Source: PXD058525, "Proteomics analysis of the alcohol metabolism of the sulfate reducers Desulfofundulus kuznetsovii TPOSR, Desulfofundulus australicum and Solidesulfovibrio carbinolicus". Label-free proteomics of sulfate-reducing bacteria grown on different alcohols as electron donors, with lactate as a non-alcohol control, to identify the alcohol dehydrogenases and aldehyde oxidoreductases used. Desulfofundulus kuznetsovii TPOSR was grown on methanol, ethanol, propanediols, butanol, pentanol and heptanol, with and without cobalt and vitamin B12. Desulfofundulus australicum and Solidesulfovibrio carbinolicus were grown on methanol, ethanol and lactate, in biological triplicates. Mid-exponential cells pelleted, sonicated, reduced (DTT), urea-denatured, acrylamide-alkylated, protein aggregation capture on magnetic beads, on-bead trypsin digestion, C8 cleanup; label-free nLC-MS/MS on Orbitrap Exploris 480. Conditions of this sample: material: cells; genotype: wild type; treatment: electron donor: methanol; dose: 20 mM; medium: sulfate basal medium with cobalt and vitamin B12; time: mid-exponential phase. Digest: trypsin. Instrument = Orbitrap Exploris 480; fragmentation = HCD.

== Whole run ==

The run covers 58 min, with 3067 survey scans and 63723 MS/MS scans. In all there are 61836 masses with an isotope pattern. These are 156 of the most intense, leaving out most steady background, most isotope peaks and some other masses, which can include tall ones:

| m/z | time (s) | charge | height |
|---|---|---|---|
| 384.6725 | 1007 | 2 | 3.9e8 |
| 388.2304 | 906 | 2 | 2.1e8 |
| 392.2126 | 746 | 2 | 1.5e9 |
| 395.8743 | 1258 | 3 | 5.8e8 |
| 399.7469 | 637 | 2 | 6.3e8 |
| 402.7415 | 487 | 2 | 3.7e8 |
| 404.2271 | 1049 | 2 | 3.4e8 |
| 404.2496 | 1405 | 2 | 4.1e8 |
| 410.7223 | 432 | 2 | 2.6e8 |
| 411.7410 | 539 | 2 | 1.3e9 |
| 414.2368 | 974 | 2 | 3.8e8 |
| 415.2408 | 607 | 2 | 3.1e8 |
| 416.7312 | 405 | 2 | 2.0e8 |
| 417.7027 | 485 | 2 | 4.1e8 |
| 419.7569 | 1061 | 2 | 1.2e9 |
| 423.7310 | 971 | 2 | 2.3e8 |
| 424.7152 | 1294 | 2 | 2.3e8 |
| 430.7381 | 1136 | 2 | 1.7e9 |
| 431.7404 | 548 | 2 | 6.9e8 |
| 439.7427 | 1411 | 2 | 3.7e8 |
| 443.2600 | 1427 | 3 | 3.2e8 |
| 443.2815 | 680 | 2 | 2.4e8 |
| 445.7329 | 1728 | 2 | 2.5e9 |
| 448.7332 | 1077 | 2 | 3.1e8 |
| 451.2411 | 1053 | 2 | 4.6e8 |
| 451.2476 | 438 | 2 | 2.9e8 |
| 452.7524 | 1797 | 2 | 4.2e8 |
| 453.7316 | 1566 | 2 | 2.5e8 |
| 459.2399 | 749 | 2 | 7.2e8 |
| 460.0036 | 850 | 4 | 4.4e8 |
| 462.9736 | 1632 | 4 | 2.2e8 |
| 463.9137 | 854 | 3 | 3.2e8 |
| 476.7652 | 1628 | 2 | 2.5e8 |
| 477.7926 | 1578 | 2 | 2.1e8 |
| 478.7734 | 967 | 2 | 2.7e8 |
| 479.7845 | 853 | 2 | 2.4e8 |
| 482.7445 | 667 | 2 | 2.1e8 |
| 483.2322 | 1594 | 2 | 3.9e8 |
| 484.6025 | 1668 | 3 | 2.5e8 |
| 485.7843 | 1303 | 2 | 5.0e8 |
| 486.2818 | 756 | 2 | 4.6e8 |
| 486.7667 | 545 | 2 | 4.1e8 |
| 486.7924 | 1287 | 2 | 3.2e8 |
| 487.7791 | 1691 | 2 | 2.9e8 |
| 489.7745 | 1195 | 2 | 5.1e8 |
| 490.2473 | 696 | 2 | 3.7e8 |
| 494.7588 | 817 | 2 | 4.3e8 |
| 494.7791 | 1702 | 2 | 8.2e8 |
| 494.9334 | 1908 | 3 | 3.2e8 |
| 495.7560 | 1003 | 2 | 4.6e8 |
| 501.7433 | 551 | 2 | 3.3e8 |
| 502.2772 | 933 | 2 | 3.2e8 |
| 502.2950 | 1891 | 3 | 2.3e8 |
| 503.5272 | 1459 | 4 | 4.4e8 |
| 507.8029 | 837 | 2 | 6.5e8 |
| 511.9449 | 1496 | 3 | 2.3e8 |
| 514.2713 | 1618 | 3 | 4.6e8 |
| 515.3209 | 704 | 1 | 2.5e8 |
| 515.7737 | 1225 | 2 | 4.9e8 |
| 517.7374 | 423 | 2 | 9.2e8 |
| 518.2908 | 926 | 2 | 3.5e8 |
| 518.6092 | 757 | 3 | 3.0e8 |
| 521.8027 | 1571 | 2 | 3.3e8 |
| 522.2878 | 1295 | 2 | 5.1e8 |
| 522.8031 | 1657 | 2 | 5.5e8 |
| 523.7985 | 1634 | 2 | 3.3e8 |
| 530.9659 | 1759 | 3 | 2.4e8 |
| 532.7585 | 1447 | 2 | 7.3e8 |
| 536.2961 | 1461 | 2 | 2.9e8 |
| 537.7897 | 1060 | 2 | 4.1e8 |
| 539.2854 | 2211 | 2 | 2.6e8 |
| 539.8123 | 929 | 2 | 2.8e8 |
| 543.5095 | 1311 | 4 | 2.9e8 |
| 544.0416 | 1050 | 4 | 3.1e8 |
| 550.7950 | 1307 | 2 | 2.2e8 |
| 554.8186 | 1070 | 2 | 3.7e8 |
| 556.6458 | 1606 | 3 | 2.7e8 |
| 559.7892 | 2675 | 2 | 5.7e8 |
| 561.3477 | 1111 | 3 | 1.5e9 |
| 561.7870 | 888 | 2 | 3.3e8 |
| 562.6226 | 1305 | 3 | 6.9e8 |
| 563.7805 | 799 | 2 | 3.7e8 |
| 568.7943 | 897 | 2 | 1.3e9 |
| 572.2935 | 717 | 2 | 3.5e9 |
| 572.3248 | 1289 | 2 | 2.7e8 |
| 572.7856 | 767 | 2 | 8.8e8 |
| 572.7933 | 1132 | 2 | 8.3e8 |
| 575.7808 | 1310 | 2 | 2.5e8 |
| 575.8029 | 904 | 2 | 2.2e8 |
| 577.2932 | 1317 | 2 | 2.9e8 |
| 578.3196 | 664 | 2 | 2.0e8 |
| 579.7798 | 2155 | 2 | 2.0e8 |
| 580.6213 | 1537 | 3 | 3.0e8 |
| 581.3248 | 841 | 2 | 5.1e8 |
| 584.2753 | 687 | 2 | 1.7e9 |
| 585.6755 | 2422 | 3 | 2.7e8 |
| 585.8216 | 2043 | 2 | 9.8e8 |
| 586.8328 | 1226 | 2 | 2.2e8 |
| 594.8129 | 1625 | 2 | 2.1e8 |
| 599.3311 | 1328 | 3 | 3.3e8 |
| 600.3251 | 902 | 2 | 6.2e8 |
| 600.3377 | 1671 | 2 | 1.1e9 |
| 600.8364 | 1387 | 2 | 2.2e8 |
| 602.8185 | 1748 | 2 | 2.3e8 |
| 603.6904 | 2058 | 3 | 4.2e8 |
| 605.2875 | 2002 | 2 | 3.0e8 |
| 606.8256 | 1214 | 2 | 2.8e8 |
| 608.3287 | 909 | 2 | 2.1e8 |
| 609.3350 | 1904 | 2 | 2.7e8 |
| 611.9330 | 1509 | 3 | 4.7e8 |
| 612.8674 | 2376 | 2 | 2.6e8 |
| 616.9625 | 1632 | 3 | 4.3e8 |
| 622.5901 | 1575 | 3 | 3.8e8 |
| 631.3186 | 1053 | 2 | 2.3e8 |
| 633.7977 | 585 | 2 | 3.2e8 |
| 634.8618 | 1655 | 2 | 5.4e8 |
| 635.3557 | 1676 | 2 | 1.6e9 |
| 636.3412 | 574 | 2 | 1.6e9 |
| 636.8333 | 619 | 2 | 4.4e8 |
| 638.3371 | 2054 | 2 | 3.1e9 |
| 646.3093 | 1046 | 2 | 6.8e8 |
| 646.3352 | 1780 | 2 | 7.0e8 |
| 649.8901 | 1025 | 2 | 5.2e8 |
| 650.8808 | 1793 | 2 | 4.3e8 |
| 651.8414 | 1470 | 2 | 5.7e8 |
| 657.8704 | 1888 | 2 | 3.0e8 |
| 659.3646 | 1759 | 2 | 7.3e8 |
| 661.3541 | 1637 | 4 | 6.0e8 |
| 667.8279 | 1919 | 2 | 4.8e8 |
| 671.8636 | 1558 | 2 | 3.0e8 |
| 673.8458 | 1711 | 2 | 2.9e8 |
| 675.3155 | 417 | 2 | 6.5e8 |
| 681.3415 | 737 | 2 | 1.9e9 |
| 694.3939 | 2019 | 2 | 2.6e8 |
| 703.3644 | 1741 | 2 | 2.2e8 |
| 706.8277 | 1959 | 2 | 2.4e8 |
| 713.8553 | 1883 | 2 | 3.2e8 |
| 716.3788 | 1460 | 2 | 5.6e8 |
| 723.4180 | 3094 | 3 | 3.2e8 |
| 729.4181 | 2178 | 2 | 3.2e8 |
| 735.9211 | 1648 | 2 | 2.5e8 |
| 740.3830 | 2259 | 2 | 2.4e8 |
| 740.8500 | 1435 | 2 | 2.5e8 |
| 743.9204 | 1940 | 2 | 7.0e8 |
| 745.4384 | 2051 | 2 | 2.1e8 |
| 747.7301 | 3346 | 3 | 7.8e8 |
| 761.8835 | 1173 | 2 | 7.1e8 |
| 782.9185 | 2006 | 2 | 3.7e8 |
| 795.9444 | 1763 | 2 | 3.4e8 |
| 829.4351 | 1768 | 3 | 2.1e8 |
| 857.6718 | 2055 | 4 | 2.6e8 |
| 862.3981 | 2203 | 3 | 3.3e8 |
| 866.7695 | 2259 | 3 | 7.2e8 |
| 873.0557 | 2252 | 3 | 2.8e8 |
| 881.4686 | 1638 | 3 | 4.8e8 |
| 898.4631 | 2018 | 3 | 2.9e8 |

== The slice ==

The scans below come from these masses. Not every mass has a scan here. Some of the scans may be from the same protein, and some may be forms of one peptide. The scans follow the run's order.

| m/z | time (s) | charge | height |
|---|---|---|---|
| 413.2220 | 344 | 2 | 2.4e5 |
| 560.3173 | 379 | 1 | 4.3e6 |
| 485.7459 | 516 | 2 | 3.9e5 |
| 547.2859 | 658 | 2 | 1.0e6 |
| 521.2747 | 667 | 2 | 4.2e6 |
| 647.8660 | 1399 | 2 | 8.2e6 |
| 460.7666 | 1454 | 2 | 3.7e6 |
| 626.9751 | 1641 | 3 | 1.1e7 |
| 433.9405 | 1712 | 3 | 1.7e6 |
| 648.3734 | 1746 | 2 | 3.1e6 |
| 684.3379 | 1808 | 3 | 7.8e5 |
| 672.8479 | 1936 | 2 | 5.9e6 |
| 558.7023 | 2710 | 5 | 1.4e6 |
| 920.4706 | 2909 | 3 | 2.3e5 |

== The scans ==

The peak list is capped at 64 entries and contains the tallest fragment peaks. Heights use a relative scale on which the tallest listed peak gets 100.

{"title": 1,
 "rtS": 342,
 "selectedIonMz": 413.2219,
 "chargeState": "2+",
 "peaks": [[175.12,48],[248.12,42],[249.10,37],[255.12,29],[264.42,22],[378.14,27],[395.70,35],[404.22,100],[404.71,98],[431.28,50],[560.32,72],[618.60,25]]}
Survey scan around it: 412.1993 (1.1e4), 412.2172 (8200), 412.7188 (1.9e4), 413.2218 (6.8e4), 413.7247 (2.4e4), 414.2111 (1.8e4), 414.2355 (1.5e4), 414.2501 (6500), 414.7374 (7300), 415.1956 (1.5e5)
Best candidate: QHEAGKR [95%]
Protein: Propionyl-CoA carboxylase beta chain (SAMN02745218_00346, A0A1M4TYF0, Desulfofundulus australicus)
Matched peaks:
175.12,y1+
431.28,y4+
560.32,y5+
248.12,b2-H2O+
249.10,b2-NH3+
378.14,b3-NH3+
404.22,precursor-H2O++
404.71,precursor-NH3++

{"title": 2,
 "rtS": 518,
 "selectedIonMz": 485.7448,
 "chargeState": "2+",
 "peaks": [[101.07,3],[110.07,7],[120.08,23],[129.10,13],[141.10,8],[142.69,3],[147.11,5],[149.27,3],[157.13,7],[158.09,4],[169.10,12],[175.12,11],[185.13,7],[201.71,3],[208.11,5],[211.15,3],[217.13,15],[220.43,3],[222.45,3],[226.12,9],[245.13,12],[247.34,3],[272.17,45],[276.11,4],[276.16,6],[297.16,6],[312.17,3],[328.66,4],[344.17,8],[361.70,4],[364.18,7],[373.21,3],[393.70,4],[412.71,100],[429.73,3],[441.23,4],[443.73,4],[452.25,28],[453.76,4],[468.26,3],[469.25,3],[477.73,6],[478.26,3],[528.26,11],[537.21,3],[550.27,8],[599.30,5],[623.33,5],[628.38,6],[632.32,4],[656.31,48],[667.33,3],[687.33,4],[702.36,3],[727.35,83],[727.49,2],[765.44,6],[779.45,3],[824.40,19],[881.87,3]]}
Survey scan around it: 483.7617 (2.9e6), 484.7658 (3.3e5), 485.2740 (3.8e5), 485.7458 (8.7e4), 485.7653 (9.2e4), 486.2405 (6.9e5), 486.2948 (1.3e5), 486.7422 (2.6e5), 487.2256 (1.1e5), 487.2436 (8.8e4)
Best candidate: not identified

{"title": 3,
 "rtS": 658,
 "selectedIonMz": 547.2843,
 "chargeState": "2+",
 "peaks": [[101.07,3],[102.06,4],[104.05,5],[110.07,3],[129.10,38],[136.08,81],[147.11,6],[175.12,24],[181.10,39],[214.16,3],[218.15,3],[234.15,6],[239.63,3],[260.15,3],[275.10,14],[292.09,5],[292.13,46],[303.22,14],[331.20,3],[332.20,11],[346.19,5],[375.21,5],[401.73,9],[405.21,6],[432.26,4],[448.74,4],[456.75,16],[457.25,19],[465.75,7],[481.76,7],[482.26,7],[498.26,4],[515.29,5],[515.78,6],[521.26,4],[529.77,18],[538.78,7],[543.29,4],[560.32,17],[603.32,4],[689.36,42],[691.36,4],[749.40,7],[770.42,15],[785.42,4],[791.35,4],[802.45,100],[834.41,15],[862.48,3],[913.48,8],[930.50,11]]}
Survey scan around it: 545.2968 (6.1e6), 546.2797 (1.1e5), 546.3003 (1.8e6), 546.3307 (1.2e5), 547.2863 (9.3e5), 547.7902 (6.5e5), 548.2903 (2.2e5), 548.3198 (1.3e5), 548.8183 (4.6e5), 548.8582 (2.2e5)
Best candidate: YQLEQEKR [90%]
Protein: YbgF trimerisation domain-containing protein (C3Y92_12635, A0A4P6HMT0, Solidesulfovibrio carbinolicus)
Matched peaks:
175.12,y1+
303.22,y2+
432.26,y3+
560.32,y4+
689.36,y5+
802.45,y6+
401.73,y6++
930.50,y7+
465.75,y7++
292.13,b2+
405.21,b3+
791.35,b6+
543.29,y4-NH3+
785.42,y6-NH3+
913.48,y7-NH3+
456.75,y7-H2O++
457.25,y7-NH3++
275.10,b2-NH3+
538.78,precursor-NH3++
101.07,Imm-Q
102.06,Imm-E
136.08,Imm-Y

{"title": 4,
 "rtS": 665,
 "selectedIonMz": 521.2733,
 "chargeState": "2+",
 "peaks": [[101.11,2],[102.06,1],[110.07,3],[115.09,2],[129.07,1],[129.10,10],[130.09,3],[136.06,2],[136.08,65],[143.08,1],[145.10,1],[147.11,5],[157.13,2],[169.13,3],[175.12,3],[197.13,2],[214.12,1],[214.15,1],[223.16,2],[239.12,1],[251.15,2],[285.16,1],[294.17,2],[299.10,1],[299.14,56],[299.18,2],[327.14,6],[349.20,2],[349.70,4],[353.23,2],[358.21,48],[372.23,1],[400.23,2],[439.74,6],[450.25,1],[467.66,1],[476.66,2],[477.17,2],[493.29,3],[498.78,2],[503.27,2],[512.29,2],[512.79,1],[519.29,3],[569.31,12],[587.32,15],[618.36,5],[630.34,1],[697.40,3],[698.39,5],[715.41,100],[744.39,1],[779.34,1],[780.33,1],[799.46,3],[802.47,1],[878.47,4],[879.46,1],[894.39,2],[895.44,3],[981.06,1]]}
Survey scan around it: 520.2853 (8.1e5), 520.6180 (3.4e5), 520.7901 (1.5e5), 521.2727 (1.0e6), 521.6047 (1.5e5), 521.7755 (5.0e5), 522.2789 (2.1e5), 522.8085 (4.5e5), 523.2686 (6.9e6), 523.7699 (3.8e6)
Best candidate: YYPVRTDK [90%]
Protein: Outer membrane protein beta-barrel domain-containing protein (C3Y92_14980, A0A4P6I3J0, Solidesulfovibrio carbinolicus)
Matched peaks:
147.11,y1+
519.29,y4+
618.36,y5+
715.41,y6+
358.21,y6++
878.47,y7+
439.74,y7++
327.14,b2+
895.44,b7+
129.10,y1-H2O+
130.09,y1-NH3+
697.40,y6-H2O+
698.39,y6-NH3+
349.20,y6-H2O++
299.14,a2+
169.13,internal PV-CO
197.13,internal PV
353.23,internal PVR
569.31,internal PVRTD
101.11,Imm-K
136.08,Imm-Y

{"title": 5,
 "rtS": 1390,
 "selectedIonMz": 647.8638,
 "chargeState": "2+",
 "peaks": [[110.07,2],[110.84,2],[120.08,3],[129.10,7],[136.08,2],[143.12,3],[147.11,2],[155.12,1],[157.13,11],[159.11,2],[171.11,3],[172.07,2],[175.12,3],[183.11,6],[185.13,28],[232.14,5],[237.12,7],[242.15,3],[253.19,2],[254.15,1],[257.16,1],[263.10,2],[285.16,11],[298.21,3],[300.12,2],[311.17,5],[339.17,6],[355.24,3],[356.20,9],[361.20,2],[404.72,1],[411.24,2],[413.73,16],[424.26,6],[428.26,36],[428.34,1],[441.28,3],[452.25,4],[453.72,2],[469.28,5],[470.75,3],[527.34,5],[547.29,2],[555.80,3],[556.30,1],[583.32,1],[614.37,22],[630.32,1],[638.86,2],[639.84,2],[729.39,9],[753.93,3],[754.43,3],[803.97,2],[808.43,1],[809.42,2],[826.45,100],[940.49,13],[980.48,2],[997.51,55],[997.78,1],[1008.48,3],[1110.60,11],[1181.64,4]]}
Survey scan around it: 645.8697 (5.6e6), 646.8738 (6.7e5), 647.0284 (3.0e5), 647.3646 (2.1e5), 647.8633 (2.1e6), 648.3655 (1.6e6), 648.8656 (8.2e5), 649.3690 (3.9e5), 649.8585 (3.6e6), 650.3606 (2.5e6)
Best candidate: IAIGNPDSVPVGR [99%]
Protein: Molybdate ABC transporter substrate-binding protein (modA, A0A4P6I0C9, Solidesulfovibrio carbinolicus)
Matched peaks:
175.12,y1+
232.14,y2+
428.26,y4+
527.34,y5+
614.37,y6+
729.39,y7+
826.45,y8+
413.73,y8++
940.49,y9+
470.75,y9++
997.51,y10+
1110.60,y11+
555.80,y11++
1181.64,y12+
185.13,b2+
298.21,b3+
355.24,b4+
469.28,b5+
411.24,y4-NH3+
356.20,y7-H2O++
808.43,y8-H2O+
809.42,y8-NH3+
404.72,y8-H2O++
980.48,y10-NH3+
547.29,y11-NH3++
452.25,b5-NH3+
157.13,a2+
638.86,precursor-H2O++
143.12,internal IG-CO
171.11,internal IG
172.07,internal GN
242.15,internal AIG
254.15,internal PVG
285.16,internal IGN
300.12,internal PDS

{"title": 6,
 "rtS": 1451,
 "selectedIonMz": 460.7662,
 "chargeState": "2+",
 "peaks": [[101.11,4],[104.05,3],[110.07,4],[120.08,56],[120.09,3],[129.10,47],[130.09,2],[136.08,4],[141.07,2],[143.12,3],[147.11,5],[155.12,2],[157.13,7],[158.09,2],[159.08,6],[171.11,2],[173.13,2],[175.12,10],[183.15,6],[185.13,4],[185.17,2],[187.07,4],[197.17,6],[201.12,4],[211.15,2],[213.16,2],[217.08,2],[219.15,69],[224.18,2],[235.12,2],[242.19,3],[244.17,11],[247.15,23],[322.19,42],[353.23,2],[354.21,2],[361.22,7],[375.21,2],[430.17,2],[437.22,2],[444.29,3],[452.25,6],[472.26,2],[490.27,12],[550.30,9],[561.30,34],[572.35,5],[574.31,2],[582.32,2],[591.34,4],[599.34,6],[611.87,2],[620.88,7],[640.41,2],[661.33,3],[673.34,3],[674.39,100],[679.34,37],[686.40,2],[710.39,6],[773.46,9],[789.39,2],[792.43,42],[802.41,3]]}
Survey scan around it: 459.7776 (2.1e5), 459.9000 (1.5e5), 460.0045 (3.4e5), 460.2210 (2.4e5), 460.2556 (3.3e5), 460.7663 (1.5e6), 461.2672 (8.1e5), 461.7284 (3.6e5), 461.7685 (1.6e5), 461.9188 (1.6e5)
Best candidate: FVLAESVR [98%]
Protein: Molybdate ABC transporter substrate-binding protein (modA, A0A4P6I0C9, Solidesulfovibrio carbinolicus)
Matched peaks:
175.12,y1+
361.22,y3+
490.27,y4+
561.30,y5+
674.39,y6+
773.46,y7+
247.15,b2+
158.09,y1-NH3+
219.15,a2+
452.25,precursor-NH3++
157.13,internal LA-CO
185.13,internal LA
185.17,internal VL-CO
213.16,internal VL
217.08,internal ES
120.08,Imm-F
Probably co-isolated: KLELDFR, charge 2, m/z 460.76; its peaks: b2+ 242.19, y2+ 322.19, y3+ 437.22, y4+ 550.30, b5+ 599.34, y5+ 679.34, y6+ 792.43

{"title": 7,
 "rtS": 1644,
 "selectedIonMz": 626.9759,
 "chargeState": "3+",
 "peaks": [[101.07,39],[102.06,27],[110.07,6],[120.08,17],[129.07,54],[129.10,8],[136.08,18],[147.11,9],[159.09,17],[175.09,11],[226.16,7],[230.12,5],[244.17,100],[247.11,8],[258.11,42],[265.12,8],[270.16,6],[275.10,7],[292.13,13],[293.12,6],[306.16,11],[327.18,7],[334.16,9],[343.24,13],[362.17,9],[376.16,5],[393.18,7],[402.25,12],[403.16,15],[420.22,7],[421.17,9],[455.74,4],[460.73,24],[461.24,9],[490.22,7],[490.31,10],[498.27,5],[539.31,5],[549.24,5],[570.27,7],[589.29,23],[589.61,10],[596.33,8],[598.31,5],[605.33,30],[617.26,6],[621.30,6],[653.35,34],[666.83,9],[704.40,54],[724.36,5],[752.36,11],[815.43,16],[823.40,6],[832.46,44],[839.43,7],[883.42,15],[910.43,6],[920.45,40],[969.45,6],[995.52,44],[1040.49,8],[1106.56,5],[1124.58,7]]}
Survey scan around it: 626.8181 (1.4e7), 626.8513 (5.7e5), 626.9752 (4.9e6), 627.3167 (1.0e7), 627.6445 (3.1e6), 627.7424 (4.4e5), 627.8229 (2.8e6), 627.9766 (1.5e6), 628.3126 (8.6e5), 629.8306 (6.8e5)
Best candidate: IGFDNHGLDAWGGHGGIR [99%]
Protein: Outer membrane protein beta-barrel domain-containing protein (C3Y92_14980, A0A4P6I3J0, Solidesulfovibrio carbinolicus)
Matched peaks:
402.25,y4+
539.31,y5+
270.16,y5++
596.33,y6+
653.35,y7+
327.18,y7++
839.43,y8+
420.22,y8++
455.74,y9++
598.31,y12++
666.83,y13++
570.27,y16+++
883.42,y17++
969.45,b9+
1040.49,b10+
362.17,b7-H2O++
621.30,precursor-NH3+++
110.07,Imm-H
120.08,Imm-F
159.09,Imm-W
Probably co-isolated: GAEYQVDFVPK, charge 2, m/z 626.82; its peaks: b2+ 129.07, y1+ 147.11, y2+ 244.17, b3+ 258.11, y3+ 343.24, b4+ 421.17, b5+ 549.24, y5+ 605.33, y6+ 704.40, y7+ 832.46, y8+ 995.52

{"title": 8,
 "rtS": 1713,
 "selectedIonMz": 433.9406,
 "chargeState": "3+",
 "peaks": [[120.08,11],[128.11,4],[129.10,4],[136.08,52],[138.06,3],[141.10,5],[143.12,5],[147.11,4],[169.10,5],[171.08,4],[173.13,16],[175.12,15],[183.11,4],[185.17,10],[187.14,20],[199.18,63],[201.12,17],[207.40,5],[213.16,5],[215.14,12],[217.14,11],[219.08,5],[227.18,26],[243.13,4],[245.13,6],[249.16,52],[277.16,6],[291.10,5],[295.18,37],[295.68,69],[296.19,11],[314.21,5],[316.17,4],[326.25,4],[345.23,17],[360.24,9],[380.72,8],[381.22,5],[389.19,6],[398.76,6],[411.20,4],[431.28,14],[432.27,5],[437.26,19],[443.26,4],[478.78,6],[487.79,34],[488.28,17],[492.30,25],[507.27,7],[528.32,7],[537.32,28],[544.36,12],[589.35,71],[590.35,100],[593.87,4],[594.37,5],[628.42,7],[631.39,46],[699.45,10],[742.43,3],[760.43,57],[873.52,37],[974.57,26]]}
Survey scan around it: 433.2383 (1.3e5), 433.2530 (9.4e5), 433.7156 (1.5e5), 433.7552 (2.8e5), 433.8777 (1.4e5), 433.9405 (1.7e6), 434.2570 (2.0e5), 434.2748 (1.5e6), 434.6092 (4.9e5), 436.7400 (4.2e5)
Best candidate: IIVTLESLAGKR [99%]
Protein: Propionyl-CoA carboxylase beta chain (SAMN02745218_00346, A0A1M4TYF0, Desulfofundulus australicus)
Matched peaks:
175.12,y1+
360.24,y3+
431.28,y4+
544.36,y5+
631.39,y6+
760.43,y7+
380.72,y7++
873.52,y8+
437.26,y8++
974.57,y9+
487.79,y9++
537.32,y10++
593.87,y11++
227.18,b2+
326.25,b3+
742.43,y7-H2O+
478.78,y9-H2O++
528.32,y10-H2O++
199.18,a2+
314.21,internal IVT
443.26,internal VTLE
594.37,y11++ isotope

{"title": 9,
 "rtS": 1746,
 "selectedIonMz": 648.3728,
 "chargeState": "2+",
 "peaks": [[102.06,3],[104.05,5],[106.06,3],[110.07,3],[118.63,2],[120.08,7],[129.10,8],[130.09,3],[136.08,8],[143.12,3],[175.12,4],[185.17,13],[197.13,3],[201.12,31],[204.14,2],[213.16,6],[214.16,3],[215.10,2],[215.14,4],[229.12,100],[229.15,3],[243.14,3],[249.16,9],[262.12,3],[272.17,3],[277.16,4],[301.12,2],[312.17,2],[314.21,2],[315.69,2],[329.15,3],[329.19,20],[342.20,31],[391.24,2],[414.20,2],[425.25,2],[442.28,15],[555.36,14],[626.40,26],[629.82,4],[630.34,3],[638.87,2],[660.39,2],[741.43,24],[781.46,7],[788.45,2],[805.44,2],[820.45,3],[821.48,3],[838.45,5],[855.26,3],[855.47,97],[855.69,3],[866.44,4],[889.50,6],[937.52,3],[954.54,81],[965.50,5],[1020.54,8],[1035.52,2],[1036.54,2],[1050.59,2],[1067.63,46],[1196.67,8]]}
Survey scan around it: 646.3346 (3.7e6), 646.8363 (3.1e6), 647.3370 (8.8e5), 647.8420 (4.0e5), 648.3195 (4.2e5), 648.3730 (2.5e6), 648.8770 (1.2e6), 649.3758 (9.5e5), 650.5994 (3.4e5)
Best candidate: unidentified

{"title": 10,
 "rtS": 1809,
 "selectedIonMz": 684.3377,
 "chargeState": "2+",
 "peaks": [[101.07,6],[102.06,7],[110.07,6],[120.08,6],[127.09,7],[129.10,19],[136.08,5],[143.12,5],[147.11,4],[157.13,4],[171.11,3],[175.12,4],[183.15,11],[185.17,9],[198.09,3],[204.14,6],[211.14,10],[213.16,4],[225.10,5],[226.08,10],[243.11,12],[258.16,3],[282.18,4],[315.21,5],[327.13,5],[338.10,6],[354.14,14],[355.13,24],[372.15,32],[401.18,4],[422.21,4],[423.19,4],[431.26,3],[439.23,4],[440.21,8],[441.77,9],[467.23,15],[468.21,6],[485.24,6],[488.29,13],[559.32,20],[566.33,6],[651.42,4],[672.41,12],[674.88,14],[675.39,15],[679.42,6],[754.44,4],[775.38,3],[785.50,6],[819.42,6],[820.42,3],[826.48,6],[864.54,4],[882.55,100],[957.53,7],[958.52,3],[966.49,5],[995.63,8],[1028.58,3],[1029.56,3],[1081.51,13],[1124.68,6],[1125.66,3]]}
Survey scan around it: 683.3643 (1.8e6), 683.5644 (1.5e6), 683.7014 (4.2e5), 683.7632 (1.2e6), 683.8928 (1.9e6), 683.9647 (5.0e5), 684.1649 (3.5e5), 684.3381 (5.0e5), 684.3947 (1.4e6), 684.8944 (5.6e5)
Best candidate: VWDFGYQQAPR isolated at M+1 [65%]
Protein: YkuD domain-containing protein (C3Y92_08190, A0A4P6HML1, Solidesulfovibrio carbinolicus), if the peptide is right
Matched peaks:
175.12,y1+
819.42,y7+
966.49,y8+
1081.51,y9+
401.18,b3+
258.16,a2+
101.07,Imm-Q
120.08,Imm-F
136.08,Imm-Y

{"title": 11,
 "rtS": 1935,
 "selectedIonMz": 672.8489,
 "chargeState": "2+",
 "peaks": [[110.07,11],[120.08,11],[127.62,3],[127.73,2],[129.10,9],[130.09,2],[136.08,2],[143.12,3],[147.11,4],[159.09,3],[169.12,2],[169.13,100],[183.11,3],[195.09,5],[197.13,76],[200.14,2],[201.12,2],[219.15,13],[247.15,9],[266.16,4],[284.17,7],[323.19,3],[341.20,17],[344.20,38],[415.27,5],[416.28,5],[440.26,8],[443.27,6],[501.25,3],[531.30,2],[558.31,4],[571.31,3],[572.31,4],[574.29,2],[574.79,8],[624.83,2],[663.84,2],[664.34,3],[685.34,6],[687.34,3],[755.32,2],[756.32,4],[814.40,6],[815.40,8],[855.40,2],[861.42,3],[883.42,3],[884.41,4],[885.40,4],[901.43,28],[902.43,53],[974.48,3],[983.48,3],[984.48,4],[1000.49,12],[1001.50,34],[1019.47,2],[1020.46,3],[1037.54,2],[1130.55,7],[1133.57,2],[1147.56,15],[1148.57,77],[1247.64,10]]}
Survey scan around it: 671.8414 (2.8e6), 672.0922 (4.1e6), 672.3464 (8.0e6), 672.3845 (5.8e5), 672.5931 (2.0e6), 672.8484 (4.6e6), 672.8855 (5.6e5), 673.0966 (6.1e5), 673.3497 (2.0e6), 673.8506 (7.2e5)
Best candidate: unidentified

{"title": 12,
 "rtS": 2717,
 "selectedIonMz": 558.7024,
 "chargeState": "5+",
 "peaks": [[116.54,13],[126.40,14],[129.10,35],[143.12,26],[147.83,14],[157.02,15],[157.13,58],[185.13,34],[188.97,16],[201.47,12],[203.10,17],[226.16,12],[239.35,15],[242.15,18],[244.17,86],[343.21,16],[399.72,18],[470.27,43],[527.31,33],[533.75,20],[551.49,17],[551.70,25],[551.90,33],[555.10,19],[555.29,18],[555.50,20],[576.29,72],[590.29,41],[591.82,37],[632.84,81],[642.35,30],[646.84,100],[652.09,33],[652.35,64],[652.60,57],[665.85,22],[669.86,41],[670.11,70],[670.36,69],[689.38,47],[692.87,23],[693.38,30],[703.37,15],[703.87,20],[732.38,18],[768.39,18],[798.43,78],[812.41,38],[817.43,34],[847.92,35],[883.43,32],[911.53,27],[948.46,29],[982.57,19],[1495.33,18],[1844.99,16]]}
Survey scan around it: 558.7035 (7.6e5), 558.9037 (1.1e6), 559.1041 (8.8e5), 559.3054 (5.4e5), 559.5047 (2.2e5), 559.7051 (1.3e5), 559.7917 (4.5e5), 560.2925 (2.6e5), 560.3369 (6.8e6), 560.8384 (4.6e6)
Best candidate: no confident match

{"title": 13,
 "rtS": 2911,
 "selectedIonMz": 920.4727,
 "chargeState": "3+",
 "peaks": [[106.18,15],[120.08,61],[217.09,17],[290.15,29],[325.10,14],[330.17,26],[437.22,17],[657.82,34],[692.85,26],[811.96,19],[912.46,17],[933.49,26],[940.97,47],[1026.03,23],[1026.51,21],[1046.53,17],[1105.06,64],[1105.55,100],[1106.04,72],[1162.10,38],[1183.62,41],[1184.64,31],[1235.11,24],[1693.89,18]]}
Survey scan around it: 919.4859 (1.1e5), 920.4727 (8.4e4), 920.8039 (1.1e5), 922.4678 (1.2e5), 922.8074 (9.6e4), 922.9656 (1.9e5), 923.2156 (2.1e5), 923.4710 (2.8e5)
Best candidate: AAFFIGTGIGGLFSGDRIPYWENGGR isolated at M+1 [60%]
Protein: Outer membrane protein beta-barrel domain-containing protein (C3Y92_14980, A0A4P6I3J0, Solidesulfovibrio carbinolicus), if the peptide is right
Matched peaks:
912.46,y16++
940.97,y17++
1026.03,y19++
1105.06,y21++
1235.11,y23++
290.15,b3+
437.22,b4+
1105.55,b21-NH3++
120.08,Imm-F

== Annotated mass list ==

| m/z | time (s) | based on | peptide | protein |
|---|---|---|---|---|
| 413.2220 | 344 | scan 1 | QHEAGKR | Propionyl-CoA carboxylase beta chain (A0A1M4TYF0) |
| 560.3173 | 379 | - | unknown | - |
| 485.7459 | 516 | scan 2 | unknown | - |
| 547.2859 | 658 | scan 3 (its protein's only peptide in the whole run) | YQLEQEKR | YbgF trimerisation domain-containing protein (A0A4P6HMT0) (rests on one peptide) |
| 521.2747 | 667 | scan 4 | YYPVRTDK | Outer membrane protein beta-barrel domain-containing protein (A0A4P6I3J0) |
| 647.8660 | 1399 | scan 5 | IAIGNPDSVPVGR | modA |
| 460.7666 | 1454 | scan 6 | FVLAESVR | modA |
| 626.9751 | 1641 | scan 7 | IGFDNHGLDAWGGHGGIR | Outer membrane protein beta-barrel domain-containing protein (A0A4P6I3J0) |
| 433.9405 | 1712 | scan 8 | IIVTLESLAGKR | Propionyl-CoA carboxylase beta chain (A0A1M4TYF0) |
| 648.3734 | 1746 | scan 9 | unknown | - |
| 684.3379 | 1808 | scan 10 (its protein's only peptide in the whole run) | VWDFGYQQAPR isolated at M+1 (uncertain) | YkuD domain-containing protein (A0A4P6HML1), if the peptide is right (rests on one peptide) |
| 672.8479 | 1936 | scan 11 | unknown | - |
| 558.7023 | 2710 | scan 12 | unknown | - |
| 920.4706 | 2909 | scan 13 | AAFFIGTGIGGLFSGDRIPYWENGGR isolated at M+1 (uncertain) | Outer membrane protein beta-barrel domain-containing protein (A0A4P6I3J0), if the peptide is right |

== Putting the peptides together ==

- Scans 1 and 8: 2 peptides of Propionyl-CoA carboxylase beta chain (SAMN02745218_00346, A0A1M4TYF0, Desulfofundulus australicus). These scans cover residues 29-35 and 487-498 of its 511 residues.
- Scans 4 and 7: 2 peptides of Outer membrane protein beta-barrel domain-containing protein (C3Y92_14980, A0A4P6I3J0, Solidesulfovibrio carbinolicus). These scans cover residues 119-126 and 185-202 of its 205 residues. Scan 13 may belong here too.
- Scans 5 and 6: 2 peptides of Molybdate ABC transporter substrate-binding protein (modA, A0A4P6I0C9, Solidesulfovibrio carbinolicus). These scans cover residues 130-142 and 161-168 of its 248 residues.